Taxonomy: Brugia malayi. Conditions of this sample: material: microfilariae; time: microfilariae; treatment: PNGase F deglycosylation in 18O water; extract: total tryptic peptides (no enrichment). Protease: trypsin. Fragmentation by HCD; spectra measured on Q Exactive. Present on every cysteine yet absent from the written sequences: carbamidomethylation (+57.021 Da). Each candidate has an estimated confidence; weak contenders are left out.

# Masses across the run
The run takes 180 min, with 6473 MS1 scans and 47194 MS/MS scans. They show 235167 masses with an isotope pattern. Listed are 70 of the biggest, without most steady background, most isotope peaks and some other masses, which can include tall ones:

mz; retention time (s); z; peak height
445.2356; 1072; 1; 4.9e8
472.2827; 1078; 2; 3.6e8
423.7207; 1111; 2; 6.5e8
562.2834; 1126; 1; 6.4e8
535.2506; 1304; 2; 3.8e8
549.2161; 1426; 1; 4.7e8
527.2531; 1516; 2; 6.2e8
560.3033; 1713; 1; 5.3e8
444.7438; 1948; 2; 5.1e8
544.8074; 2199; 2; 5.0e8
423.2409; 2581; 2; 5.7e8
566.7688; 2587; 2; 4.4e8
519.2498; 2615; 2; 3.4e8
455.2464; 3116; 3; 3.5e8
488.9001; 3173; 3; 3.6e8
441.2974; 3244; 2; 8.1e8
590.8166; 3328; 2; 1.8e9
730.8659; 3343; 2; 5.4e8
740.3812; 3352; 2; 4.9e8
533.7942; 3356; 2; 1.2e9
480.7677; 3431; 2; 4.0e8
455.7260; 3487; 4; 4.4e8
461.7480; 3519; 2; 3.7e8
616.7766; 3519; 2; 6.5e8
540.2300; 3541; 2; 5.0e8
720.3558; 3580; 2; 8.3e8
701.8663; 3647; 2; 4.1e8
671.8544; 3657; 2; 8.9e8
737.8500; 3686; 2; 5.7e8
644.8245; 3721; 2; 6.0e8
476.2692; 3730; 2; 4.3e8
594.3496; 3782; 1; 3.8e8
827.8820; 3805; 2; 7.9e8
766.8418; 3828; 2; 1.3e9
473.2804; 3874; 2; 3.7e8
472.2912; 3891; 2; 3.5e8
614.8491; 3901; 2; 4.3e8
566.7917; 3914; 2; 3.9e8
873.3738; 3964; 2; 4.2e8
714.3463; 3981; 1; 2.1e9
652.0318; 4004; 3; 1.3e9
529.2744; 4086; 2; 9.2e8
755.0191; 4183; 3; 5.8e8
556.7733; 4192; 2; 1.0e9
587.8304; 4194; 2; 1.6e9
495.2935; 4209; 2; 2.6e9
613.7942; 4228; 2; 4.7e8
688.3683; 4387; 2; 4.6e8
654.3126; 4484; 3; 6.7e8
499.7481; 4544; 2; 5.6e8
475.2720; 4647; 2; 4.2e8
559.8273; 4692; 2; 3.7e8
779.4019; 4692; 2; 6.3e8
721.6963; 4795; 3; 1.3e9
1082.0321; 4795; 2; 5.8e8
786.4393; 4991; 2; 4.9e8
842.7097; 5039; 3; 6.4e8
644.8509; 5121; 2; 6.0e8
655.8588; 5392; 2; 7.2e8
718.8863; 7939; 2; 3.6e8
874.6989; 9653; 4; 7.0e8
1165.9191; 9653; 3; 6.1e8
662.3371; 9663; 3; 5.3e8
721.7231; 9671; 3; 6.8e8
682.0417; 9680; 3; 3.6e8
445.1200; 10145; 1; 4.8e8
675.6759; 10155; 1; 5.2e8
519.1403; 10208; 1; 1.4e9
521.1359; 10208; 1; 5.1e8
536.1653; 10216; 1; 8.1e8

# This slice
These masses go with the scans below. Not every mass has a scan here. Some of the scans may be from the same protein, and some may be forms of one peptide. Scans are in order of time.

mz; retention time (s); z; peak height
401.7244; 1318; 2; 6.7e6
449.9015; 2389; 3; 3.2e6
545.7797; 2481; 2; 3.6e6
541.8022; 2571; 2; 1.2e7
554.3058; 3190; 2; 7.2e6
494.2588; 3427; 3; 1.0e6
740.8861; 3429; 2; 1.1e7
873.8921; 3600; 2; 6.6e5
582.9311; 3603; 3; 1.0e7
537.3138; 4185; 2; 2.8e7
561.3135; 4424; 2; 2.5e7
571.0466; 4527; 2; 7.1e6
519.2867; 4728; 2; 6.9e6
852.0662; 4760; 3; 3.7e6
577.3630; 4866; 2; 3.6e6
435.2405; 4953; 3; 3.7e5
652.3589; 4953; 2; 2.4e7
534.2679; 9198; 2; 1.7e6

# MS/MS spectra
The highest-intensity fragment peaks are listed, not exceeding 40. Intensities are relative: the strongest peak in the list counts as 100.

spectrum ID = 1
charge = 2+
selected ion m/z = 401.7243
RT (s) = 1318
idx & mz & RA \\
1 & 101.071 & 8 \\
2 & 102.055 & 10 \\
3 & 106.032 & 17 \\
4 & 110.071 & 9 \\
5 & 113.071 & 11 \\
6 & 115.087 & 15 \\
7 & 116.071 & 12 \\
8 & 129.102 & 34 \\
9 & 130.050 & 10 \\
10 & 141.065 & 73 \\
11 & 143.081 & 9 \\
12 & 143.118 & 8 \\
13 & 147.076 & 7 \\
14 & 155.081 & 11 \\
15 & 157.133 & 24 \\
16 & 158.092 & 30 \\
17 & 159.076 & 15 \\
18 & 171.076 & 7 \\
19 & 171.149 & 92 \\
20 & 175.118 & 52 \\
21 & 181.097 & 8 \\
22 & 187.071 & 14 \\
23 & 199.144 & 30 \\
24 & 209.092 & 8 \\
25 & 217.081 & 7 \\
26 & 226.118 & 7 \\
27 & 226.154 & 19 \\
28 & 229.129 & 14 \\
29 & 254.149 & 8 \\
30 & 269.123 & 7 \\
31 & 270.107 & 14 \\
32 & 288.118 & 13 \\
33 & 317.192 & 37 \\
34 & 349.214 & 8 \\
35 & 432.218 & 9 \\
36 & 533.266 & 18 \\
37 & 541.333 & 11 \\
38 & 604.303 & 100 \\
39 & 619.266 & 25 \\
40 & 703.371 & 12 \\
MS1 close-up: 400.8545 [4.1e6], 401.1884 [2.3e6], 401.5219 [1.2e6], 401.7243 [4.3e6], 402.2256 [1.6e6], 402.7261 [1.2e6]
Interpretation: VVATDAAR
Match confidence: 99%
Alternatives: none in contention
From: Bm3597 (Bm3597, A0A1S0T0F1)
Fragment assignments: {"175.118": "y1", "317.192": "y3", "432.218": "y4", "533.266": "y5", "604.303": "y6", "703.371": "y7", "199.144": "b2", "158.092": "y1-NH3", "229.129": "y2-NH3", "171.149": "a2", "115.087": "internal-AA-CO", "143.081": "internal-AA", "159.076": "internal-DA-CO", "187.071": "internal-DA", "217.081": "internal-TD", "270.107": "internal-ATD-H2O", "288.118": "internal-ATD"}

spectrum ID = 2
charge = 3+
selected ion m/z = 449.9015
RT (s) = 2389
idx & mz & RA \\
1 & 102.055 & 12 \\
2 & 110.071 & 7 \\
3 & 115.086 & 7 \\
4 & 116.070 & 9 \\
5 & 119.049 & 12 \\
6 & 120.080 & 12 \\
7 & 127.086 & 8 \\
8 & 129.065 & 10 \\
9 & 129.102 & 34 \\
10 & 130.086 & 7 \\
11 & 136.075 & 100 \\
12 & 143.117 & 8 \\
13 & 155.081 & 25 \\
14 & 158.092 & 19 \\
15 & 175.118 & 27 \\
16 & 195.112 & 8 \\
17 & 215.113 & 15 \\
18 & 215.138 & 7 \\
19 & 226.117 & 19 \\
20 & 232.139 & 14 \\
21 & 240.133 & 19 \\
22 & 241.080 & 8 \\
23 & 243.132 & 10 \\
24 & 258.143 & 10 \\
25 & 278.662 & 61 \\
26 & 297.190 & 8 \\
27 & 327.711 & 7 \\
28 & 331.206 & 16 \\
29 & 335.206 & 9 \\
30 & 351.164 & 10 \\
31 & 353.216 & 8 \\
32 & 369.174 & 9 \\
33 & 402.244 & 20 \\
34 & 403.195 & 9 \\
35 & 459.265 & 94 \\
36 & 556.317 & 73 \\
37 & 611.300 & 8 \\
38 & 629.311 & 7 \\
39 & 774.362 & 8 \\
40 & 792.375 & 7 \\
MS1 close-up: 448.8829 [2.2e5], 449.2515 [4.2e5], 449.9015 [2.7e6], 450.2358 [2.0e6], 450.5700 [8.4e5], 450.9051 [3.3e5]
Interpretation: EKIEEYPGAVGR
Match confidence: 99%
Alternatives: none in contention
From: Dolichyl-diphosphooligosaccharide--protein glycosyltransferase 48 kDa subunit (Bma-ostb-1, A0A0J9Y925)
Fragment assignments: {"175.118": "y1", "232.139": "y2", "331.206": "y3", "402.244": "y4", "459.265": "y5", "556.317": "y6", "278.662": "y6(2+)", "258.143": "b2", "629.311": "b5", "792.375": "b6", "158.092": "y1-NH3", "215.113": "y2-NH3", "240.133": "b2-H2O", "353.216": "b3-H2O", "611.300": "b5-H2O", "774.362": "b6-H2O", "102.055": "a1", "127.086": "internal-PG-CO", "129.065": "internal-GA", "155.081": "internal-PG", "215.138": "internal-IE-CO", "226.117": "internal-PGA", "243.132": "internal-IE", "136.075": "Imm-Y"}

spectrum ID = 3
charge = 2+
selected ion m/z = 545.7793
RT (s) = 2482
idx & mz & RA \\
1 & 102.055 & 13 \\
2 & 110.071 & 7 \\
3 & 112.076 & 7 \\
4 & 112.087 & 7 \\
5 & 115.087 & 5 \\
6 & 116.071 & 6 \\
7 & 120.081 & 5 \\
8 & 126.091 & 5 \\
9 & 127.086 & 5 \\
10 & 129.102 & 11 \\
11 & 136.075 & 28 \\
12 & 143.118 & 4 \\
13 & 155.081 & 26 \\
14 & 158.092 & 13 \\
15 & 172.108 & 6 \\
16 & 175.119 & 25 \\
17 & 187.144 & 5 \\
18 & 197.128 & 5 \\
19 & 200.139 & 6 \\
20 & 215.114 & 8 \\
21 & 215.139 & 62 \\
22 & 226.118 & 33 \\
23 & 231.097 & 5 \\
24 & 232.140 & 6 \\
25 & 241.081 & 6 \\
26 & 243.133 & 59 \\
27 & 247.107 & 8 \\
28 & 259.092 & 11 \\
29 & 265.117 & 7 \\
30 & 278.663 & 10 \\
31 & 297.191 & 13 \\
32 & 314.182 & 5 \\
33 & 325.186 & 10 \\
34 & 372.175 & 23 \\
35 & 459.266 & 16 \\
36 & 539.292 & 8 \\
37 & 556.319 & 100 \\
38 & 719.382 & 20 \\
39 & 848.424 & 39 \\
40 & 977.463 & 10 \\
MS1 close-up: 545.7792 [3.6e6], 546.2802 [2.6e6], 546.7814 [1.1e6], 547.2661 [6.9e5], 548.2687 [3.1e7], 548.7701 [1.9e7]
Compared with scan 2, the neutral mass is about 257.14 Da lighter. Shared peaks include scan 2's y1, y2, y5, y6 and y6(2+). Moved by the same mass: that scan's b5 to 372.175 (b3 here).
Interpretation: IEEYPGAVGR
Match confidence: 99%
Alternatives: none in contention
From: Dolichyl-diphosphooligosaccharide--protein glycosyltransferase 48 kDa subunit (Bma-ostb-1, A0A0J9Y925)
Fragment assignments: {"175.119": "y1", "232.140": "y2", "459.266": "y5", "556.319": "y6", "278.663": "y6(2+)", "719.382": "y7", "848.424": "y8", "977.463": "y9", "243.133": "b2", "372.175": "b3", "158.092": "y1-NH3", "215.114": "y2-NH3", "314.182": "y3-NH3", "539.292": "y6-NH3", "215.139": "a2", "127.086": "internal-PG-CO", "155.081": "internal-PG", "226.118": "internal-PGA", "231.097": "internal-EE-CO", "241.081": "internal-EE-H2O", "259.092": "internal-EE", "325.186": "internal-PGAV", "102.055": "Imm-E", "112.087": "Imm-R-NH3", "136.075": "Imm-Y"}

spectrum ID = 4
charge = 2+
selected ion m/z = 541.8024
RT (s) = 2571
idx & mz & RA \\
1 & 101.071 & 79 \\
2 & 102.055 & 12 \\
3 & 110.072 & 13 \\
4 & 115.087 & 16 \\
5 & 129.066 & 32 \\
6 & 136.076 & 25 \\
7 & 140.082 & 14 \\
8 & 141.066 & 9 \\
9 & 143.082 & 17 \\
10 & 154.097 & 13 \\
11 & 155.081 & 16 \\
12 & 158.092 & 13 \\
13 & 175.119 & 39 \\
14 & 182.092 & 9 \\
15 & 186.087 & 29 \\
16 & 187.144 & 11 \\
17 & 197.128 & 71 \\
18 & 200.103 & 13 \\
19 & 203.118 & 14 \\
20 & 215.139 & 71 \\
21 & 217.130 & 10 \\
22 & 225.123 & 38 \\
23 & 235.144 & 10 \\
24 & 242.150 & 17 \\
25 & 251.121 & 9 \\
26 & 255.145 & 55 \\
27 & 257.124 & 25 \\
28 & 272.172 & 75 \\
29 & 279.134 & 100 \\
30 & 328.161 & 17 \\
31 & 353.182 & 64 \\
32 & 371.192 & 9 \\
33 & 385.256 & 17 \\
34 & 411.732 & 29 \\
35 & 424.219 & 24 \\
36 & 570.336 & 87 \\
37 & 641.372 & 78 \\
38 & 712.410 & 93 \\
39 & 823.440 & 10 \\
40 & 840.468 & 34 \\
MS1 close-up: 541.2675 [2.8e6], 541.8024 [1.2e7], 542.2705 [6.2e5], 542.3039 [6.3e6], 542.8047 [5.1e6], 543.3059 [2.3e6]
Interpretation: ELQAAGQIPR
Match confidence: 99%
Alternatives: none in contention
From: Splicing factor U2AF subunit (bma-uaf-1, A0A0J9Y9I9)
Fragment assignments: {"175.119": "y1", "272.172": "y2", "385.256": "y3", "570.336": "y5", "641.372": "y6", "712.410": "y7", "840.468": "y8", "371.192": "b3", "158.092": "y1-NH3", "255.145": "y2-NH3", "823.440": "y8-NH3", "225.123": "b2-H2O", "353.182": "b3-H2O", "424.219": "b4-H2O", "102.055": "a1", "215.139": "a2", "115.087": "internal-AA-CO", "129.066": "internal-AG", "143.082": "internal-AA", "186.087": "internal-GQ", "200.103": "internal-QA", "242.150": "internal-LQ", "257.124": "internal-AGQ", "328.161": "internal-QAAG", "101.071": "Imm-Q"}

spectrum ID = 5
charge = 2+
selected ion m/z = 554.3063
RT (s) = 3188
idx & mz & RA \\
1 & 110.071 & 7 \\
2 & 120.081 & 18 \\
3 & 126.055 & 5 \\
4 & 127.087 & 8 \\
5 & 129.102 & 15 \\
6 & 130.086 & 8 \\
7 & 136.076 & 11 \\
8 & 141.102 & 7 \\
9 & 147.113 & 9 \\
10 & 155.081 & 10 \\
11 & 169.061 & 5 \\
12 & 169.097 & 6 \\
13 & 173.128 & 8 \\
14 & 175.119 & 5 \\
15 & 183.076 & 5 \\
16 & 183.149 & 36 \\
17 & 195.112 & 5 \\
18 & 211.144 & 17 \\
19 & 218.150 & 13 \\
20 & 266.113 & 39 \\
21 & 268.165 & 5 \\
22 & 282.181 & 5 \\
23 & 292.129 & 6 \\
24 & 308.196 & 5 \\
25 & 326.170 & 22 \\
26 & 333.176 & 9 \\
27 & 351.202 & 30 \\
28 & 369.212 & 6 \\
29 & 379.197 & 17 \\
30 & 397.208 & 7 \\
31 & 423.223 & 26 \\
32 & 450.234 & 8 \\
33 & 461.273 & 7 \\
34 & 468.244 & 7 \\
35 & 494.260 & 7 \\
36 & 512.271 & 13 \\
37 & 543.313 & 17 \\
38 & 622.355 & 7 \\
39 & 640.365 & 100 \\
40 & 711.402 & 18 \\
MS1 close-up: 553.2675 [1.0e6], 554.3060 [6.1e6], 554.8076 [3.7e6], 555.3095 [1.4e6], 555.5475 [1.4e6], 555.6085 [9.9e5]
Interpretation: EGPLAPPLDAK
Match confidence: 99%
Alternatives: none in contention
From: Splicing factor U2AF subunit (bma-uaf-1, A0A0J9Y9I9)
Fragment assignments: {"147.113": "y1", "218.150": "y2", "333.176": "y3", "543.313": "y5", "640.365": "y6", "711.402": "y7", "461.273": "y9(2+)", "397.208": "b4", "468.244": "b5", "129.102": "y1-H2O", "130.086": "y1-NH3", "622.355": "y6-H2O", "169.061": "b2-H2O", "266.113": "b3-H2O", "379.197": "b4-H2O", "450.234": "b5-H2O", "369.212": "a4", "127.087": "internal-GP-CO", "141.102": "internal-AP-CO", "155.081": "internal-GP", "169.097": "internal-AP", "183.149": "internal-PL-CO", "195.112": "internal-PP", "211.144": "internal-PL", "268.165": "internal-GPL", "282.181": "internal-PLA", "308.196": "internal-PPL", "326.170": "internal-PLD", "423.223": "internal-PPLD", "494.260": "internal-PPLDA"}

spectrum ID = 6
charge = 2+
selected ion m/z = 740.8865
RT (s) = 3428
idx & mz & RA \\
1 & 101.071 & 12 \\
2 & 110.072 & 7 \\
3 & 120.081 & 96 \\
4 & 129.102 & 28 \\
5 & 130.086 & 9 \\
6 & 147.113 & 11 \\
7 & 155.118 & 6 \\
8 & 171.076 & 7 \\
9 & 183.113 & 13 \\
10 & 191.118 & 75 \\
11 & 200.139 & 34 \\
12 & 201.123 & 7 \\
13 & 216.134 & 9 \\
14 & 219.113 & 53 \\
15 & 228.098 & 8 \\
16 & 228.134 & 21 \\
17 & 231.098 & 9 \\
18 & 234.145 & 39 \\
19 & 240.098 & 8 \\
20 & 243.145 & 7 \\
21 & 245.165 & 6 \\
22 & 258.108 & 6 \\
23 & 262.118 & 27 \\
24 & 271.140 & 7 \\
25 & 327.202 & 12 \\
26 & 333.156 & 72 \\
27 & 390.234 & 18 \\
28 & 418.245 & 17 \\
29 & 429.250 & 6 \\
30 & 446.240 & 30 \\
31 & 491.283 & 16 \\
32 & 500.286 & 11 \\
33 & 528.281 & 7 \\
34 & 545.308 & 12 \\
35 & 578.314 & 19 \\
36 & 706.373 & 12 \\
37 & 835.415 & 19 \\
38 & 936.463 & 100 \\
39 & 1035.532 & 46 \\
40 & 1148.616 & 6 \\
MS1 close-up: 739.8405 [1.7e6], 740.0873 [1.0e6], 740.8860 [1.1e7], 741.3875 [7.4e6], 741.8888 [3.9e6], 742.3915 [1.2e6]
Interpretation: AFNLVTEQSTGVSK
Match confidence: 99%
Alternatives: none in contention
From: Splicing factor U2AF subunit (bma-uaf-1, A0A0J9Y9I9)
Fragment assignments: {"147.113": "y1", "234.145": "y2", "390.234": "y4", "491.283": "y5", "578.314": "y6", "706.373": "y7", "835.415": "y8", "936.463": "y9", "1035.532": "y10", "1148.616": "y11", "219.113": "b2", "333.156": "b3", "446.240": "b4", "545.308": "b5", "129.102": "y1-H2O", "130.086": "y1-NH3", "216.134": "y2-H2O", "528.281": "b5-NH3", "191.118": "a2", "418.245": "a4", "183.113": "internal-VT-H2O", "200.139": "internal-NL-CO", "201.123": "internal-VT", "228.134": "internal-NL", "231.098": "internal-TE", "240.098": "internal-EQ-H2O", "258.108": "internal-EQ", "262.118": "internal-FN", "327.202": "internal-NLV", "101.071": "Imm-Q", "120.081": "Imm-F"}

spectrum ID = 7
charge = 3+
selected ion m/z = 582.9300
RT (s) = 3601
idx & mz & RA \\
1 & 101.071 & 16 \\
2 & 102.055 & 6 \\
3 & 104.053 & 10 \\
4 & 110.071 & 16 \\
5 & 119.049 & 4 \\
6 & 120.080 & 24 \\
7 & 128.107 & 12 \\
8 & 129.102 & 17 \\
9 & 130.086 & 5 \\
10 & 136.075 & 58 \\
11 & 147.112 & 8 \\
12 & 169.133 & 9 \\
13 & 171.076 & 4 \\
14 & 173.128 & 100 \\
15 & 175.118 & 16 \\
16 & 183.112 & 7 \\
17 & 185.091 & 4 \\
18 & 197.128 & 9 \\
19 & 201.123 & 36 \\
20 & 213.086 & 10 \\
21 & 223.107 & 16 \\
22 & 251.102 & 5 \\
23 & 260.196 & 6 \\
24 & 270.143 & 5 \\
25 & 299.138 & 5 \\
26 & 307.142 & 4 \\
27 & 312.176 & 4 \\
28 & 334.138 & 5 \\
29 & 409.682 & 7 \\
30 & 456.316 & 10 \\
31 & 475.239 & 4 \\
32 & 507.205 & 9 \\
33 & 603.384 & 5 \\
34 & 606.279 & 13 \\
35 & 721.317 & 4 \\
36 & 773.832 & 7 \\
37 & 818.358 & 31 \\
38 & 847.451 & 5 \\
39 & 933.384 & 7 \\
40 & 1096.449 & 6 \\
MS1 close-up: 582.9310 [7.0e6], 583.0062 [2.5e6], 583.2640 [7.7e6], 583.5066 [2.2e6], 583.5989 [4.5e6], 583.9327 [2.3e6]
Interpretation: TVVTSYYDPDMYHR
Match confidence: 99%
Alternatives: none in contention
From: Splicing factor U2AF subunit (bma-uaf-1, A0A0J9Y9I9)
Fragment assignments: {"175.118": "y1", "312.176": "y2", "475.239": "y3", "606.279": "y4", "818.358": "y6", "409.682": "y6(2+)", "933.384": "y7", "1096.449": "y8", "773.832": "y12(2+)", "201.123": "b2", "183.112": "b2-H2O", "173.128": "a2", "185.091": "internal-DP-CO", "213.086": "internal-DP", "223.107": "internal-SY-CO", "251.102": "internal-SY", "104.053": "Imm-M", "110.071": "Imm-H", "136.075": "Imm-Y"}

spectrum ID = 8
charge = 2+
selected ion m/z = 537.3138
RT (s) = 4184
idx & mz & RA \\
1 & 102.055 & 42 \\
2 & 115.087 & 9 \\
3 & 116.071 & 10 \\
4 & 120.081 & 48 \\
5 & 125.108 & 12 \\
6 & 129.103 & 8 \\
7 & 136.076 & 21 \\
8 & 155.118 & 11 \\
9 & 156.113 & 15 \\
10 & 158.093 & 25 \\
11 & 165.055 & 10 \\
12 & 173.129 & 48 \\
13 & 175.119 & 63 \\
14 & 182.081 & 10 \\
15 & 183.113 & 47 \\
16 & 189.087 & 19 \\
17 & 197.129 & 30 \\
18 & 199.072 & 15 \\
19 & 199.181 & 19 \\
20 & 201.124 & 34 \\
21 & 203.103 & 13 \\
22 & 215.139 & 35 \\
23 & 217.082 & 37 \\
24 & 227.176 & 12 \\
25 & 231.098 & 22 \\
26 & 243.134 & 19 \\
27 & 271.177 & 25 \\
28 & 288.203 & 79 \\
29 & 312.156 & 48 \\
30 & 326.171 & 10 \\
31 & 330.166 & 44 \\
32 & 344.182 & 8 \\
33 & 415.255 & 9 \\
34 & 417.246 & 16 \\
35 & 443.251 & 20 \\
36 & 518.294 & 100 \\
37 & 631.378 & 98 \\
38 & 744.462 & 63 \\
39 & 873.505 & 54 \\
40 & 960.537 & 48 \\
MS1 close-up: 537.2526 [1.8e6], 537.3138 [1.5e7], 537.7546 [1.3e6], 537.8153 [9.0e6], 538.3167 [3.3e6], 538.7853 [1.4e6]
Interpretation: LSELITELR
Match confidence: 99%
Alternatives: none in contention
From: Bm3597 (Bm3597, A0A1S0T0F1)
Fragment assignments: {"175.119": "y1", "288.203": "y2", "417.246": "y3", "518.294": "y4", "631.378": "y5", "744.462": "y6", "873.505": "y7", "960.537": "y8", "201.124": "b2", "330.166": "b3", "443.251": "b4", "158.093": "y1-NH3", "271.177": "y2-NH3", "183.113": "b2-H2O", "312.156": "b3-H2O", "173.129": "a2", "415.255": "a4", "189.087": "internal-SE-CO", "197.129": "internal-IT-H2O", "199.072": "internal-SE-H2O", "199.181": "internal-LI-CO", "203.103": "internal-TE-CO", "215.139": "internal-IT", "217.082": "internal-SE", "227.176": "internal-LI", "231.098": "internal-TE", "243.134": "internal-EL", "326.171": "internal-ITE-H2O", "344.182": "internal-ITE", "102.055": "Imm-E"}

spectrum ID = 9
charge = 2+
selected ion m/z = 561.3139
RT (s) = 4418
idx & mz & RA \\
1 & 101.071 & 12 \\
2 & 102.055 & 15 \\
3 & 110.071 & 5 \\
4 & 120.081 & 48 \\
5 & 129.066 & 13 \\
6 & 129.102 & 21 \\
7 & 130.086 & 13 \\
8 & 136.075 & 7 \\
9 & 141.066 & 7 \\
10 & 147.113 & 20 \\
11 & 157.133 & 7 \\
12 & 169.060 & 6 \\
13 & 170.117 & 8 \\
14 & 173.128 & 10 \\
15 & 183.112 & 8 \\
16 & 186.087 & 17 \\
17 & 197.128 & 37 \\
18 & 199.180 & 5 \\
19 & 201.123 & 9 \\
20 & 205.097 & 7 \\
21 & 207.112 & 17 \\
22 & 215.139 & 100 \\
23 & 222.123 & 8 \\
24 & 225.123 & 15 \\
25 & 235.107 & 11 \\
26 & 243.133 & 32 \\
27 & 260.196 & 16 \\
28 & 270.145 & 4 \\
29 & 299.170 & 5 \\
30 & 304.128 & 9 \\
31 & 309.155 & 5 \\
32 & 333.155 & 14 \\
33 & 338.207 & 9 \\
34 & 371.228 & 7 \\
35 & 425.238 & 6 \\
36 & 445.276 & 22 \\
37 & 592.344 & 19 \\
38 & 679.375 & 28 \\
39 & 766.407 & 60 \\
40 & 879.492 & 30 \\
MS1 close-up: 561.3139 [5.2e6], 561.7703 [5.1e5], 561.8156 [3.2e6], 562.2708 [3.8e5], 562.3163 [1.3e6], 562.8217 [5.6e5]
Interpretation: ELLSSFGQLK
Match confidence: 99%
Alternatives: none in contention
From: Splicing factor U2AF subunit (bma-uaf-1, A0A0J9Y9I9)
Fragment assignments: {"147.113": "y1", "260.196": "y2", "445.276": "y4", "592.344": "y5", "679.375": "y6", "766.407": "y7", "879.492": "y8", "243.133": "b2", "129.102": "y1-H2O", "130.086": "y1-NH3", "371.228": "y3-NH3", "225.123": "b2-H2O", "338.207": "b3-H2O", "425.238": "b4-H2O", "102.055": "a1", "215.139": "a2", "173.128": "internal-LS-CO", "183.112": "internal-LS-H2O", "186.087": "internal-GQ", "201.123": "internal-LS", "205.097": "internal-FG", "207.112": "internal-SF-CO", "235.107": "internal-SF", "299.170": "internal-GQL", "333.155": "internal-FGQ", "101.071": "Imm-Q", "120.081": "Imm-F"}

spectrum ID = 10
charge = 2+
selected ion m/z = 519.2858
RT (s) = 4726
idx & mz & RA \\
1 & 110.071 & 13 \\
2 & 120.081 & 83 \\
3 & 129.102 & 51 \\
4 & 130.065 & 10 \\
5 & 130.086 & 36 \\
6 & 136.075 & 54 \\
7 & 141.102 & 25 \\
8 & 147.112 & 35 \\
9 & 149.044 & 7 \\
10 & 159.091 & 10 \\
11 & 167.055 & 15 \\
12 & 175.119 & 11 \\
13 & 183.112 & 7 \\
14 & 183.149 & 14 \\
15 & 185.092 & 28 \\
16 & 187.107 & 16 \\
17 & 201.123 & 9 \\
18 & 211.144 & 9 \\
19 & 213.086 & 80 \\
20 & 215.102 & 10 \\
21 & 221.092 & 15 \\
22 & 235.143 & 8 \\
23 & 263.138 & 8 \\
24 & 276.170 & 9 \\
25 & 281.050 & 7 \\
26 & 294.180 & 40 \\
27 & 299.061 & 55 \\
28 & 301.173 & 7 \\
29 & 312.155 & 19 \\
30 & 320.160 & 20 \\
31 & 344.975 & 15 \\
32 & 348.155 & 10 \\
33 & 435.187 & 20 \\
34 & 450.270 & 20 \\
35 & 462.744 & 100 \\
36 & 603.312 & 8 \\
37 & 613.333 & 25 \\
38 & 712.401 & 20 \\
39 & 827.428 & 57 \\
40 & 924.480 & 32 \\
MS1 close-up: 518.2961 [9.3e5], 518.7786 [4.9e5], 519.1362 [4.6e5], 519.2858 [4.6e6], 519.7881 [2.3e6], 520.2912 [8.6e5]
Interpretation: LPDVYGVFK
Match confidence: 99%
Alternatives: none in contention
From: Dolichyl-diphosphooligosaccharide--protein glycosyltransferase 48 kDa subunit (Bma-ostb-1, A0A0J9Y925)
Fragment assignments: {"147.112": "y1", "294.180": "y2", "450.270": "y4", "613.333": "y5", "712.401": "y6", "827.428": "y7", "924.480": "y8", "462.744": "y8(2+)", "211.144": "b2", "129.102": "y1-H2O", "130.086": "y1-NH3", "276.170": "y2-H2O", "183.149": "a2", "185.092": "internal-PD-CO", "187.107": "internal-DV-CO", "213.086": "internal-PD", "215.102": "internal-DV", "221.092": "internal-YG", "235.143": "internal-VY-CO", "263.138": "internal-VY", "312.155": "internal-PDV", "320.160": "internal-VYG", "435.187": "internal-DVYG", "120.081": "Imm-F", "136.075": "Imm-Y"}

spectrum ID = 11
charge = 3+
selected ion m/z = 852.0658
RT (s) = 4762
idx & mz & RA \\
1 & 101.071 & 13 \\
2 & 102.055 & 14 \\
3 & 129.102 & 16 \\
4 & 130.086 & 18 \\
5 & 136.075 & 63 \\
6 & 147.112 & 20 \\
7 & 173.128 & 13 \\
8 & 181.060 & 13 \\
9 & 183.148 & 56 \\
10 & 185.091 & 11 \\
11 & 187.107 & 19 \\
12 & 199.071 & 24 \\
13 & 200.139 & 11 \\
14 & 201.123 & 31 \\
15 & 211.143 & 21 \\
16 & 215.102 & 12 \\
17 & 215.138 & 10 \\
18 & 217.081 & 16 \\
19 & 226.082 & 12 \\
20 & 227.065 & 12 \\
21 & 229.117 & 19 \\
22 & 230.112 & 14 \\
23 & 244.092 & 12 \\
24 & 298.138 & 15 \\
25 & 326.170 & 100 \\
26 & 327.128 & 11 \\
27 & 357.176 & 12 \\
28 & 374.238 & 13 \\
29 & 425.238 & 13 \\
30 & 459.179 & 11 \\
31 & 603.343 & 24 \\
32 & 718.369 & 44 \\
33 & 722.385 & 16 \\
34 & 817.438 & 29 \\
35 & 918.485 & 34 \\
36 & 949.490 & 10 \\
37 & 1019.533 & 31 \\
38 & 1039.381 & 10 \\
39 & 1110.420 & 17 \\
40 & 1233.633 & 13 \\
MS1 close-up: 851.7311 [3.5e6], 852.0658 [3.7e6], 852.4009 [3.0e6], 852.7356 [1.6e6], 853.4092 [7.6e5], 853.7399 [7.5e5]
Interpretation: VEDDSESNYAPIDVTTVDTQNIK via the M+1 peak
Match confidence: 99%
Alternatives: none in contention
From: Bm3597 (Bm3597, A0A1S0T0F1)
Fragment assignments: {"147.112": "y1", "374.238": "y3", "603.343": "y5", "718.369": "y6", "817.438": "y7", "918.485": "y8", "1019.533": "y9", "1233.633": "y11", "722.385": "y13(2+)", "229.117": "b2", "1039.381": "b9", "1110.420": "b10", "129.102": "y1-H2O", "130.086": "y1-NH3", "201.123": "a2", "183.148": "internal-PI-CO", "187.107": "internal-DV-CO", "199.071": "internal-SE-H2O", "211.143": "internal-PI", "215.102": "internal-DV", "217.081": "internal-SE", "230.112": "internal-TQ", "326.170": "internal-PID", "425.238": "internal-PIDV", "459.179": "internal-DTQN", "101.071": "Imm-Q", "102.055": "Imm-E", "136.075": "Imm-Y"}

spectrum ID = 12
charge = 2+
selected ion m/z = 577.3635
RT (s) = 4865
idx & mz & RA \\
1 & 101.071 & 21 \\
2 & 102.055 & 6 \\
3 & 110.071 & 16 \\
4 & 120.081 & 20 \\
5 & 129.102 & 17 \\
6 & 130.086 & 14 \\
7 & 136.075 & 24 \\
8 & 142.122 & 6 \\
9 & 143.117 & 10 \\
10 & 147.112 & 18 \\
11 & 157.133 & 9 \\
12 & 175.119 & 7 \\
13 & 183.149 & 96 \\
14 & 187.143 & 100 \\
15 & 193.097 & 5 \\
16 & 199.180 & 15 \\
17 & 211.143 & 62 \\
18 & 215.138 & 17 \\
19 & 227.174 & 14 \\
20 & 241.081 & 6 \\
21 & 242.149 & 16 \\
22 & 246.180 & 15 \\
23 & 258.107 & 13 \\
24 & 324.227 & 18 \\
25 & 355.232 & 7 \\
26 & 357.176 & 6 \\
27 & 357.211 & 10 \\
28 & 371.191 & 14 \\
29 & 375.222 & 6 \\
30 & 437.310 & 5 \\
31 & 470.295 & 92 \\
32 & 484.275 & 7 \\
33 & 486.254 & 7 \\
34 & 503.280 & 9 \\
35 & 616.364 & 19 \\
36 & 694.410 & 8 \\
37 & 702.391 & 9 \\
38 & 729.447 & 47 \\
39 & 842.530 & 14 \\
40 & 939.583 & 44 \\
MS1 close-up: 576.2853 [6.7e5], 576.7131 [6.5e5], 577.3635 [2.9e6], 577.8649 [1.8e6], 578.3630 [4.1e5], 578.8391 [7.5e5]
Interpretation: TLPIILQEVK
Match confidence: 99%
Alternatives: none in contention
From: Bm3597 (Bm3597, A0A1S0T0F1)
Fragment assignments: {"147.112": "y1", "246.180": "y2", "375.222": "y3", "503.280": "y4", "616.364": "y5", "729.447": "y6", "842.530": "y7", "939.583": "y8", "470.295": "y8(2+)", "215.138": "b2", "129.102": "y1-H2O", "130.086": "y1-NH3", "357.211": "y3-H2O", "486.254": "y4-NH3", "187.143": "a2", "183.149": "internal-LP-CO", "199.180": "internal-II-CO", "211.143": "internal-LP", "227.174": "internal-II", "242.149": "internal-LQ", "258.107": "internal-QE", "324.227": "internal-LPI", "355.232": "internal-ILQ", "357.176": "internal-QEV", "371.191": "internal-LQE", "437.310": "internal-LPII", "484.275": "internal-ILQE", "694.410": "internal-PIILQE", "101.071": "Imm-Q", "102.055": "Imm-E"}

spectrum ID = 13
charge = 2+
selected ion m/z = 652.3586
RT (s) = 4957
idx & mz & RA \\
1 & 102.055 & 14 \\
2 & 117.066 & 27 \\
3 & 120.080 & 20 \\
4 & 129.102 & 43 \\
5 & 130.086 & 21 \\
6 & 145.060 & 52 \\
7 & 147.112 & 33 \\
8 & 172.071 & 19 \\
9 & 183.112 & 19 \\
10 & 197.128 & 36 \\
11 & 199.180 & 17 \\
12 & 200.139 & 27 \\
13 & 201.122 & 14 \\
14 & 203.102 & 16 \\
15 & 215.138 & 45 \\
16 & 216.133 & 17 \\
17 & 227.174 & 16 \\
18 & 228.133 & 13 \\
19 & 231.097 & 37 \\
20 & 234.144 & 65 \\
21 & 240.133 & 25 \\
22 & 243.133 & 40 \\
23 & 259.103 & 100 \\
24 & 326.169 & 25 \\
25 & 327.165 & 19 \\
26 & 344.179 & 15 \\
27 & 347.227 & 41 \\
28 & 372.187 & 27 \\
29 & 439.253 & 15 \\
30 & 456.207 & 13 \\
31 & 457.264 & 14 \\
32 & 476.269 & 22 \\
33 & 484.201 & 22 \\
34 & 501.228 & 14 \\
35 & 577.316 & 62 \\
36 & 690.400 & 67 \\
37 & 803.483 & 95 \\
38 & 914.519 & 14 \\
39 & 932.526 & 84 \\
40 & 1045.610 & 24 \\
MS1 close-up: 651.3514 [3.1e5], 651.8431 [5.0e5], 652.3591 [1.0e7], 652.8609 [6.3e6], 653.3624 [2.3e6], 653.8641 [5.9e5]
Interpretation: SGNLELLTELSK
Match confidence: 99%
Alternatives: none in contention
From: Dolichyl-diphosphooligosaccharide--protein glycosyltransferase 48 kDa subunit (Bma-ostb-1, A0A0J9Y925)
Fragment assignments: {"147.112": "y1", "234.144": "y2", "347.227": "y3", "476.269": "y4", "577.316": "y5", "690.400": "y6", "803.483": "y7", "932.526": "y8", "1045.610": "y9", "145.060": "b2", "259.103": "b3", "372.187": "b4", "501.228": "b5", "129.102": "y1-H2O", "130.086": "y1-NH3", "216.133": "y2-H2O", "914.519": "y8-H2O", "484.201": "b5-NH3", "117.066": "a2", "172.071": "internal-GN", "183.112": "internal-LS-H2O", "197.128": "internal-LT-H2O", "199.180": "internal-LL-CO", "200.139": "internal-NL-CO", "201.122": "internal-LS", "203.102": "internal-TE-CO", "215.138": "internal-LT", "227.174": "internal-LL", "228.133": "internal-NL", "231.097": "internal-TE", "243.133": "internal-LE", "326.169": "internal-LTE-H2O", "344.179": "internal-LTE", "457.264": "internal-ELLT", "102.055": "Imm-E"}

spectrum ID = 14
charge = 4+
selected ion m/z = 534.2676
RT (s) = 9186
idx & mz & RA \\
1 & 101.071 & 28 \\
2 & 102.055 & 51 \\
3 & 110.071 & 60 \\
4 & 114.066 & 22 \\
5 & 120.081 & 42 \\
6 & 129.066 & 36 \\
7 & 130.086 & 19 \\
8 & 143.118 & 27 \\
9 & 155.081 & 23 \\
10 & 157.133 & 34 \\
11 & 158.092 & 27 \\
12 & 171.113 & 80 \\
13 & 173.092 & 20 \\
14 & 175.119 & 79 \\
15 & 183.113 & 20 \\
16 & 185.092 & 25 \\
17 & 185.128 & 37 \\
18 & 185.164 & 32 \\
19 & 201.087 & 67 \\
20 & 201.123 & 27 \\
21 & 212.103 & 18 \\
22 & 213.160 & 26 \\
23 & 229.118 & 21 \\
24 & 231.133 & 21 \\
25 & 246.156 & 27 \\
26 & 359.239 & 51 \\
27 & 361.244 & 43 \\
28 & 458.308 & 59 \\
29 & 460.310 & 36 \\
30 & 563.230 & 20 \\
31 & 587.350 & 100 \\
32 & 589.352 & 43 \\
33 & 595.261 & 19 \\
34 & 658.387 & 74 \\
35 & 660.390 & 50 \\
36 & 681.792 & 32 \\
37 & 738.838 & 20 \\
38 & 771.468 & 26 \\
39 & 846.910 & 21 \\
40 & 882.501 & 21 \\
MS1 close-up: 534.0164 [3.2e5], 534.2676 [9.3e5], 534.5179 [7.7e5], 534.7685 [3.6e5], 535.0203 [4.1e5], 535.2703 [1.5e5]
Interpretation: no peptide assigned

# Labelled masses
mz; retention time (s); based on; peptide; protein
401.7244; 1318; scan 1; VVATDAAR; Bm3597 (A0A1S0T0F1)
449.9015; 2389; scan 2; EKIEEYPGAVGR; Bma-ostb-1
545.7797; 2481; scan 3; IEEYPGAVGR; Bma-ostb-1
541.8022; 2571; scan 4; ELQAAGQIPR; bma-uaf-1
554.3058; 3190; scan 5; EGPLAPPLDAK; bma-uaf-1
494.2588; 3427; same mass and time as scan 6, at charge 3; AFNLVTEQSTGVSK; bma-uaf-1
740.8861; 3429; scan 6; AFNLVTEQSTGVSK; bma-uaf-1
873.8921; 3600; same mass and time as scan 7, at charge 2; TVVTSYYDPDMYHR; bma-uaf-1
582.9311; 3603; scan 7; TVVTSYYDPDMYHR; bma-uaf-1
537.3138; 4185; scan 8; LSELITELR; Bm3597 (A0A1S0T0F1)
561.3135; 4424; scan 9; ELLSSFGQLK; bma-uaf-1
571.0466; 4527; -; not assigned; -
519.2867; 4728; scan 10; LPDVYGVFK; Bma-ostb-1
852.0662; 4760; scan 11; VEDDSESNYAPIDVTTVDTQNIK via the M+1 peak; Bm3597 (A0A1S0T0F1)
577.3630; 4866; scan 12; TLPIILQEVK; Bm3597 (A0A1S0T0F1)
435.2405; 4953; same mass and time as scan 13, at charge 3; SGNLELLTELSK; Bma-ostb-1
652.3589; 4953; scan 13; SGNLELLTELSK; Bma-ostb-1
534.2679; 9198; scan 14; not assigned; -

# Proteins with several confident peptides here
- Scans 1, 8, 11 and 12: 4 peptides of Bm3597 (Bm3597, A0A1S0T0F1). These scans cover residues 161-170, 290-312, 345-353 and 365-372 of its 524 residues.
- Scans 2, 3, 10 and 13: 4 peptides of Dolichyl-diphosphooligosaccharide--protein glycosyltransferase 48 kDa subunit (Bma-ostb-1, A0A0J9Y925). These scans cover residues 210-221, 267-278 and 362-370 of its 440 residues.
- Scans 4, 5, 6, 7 and 9: 5 peptides of Splicing factor U2AF subunit (bma-uaf-1, A0A0J9Y9I9). These scans cover residues 36-46, 162-171, 314-337 and 486-499 of its 502 residues.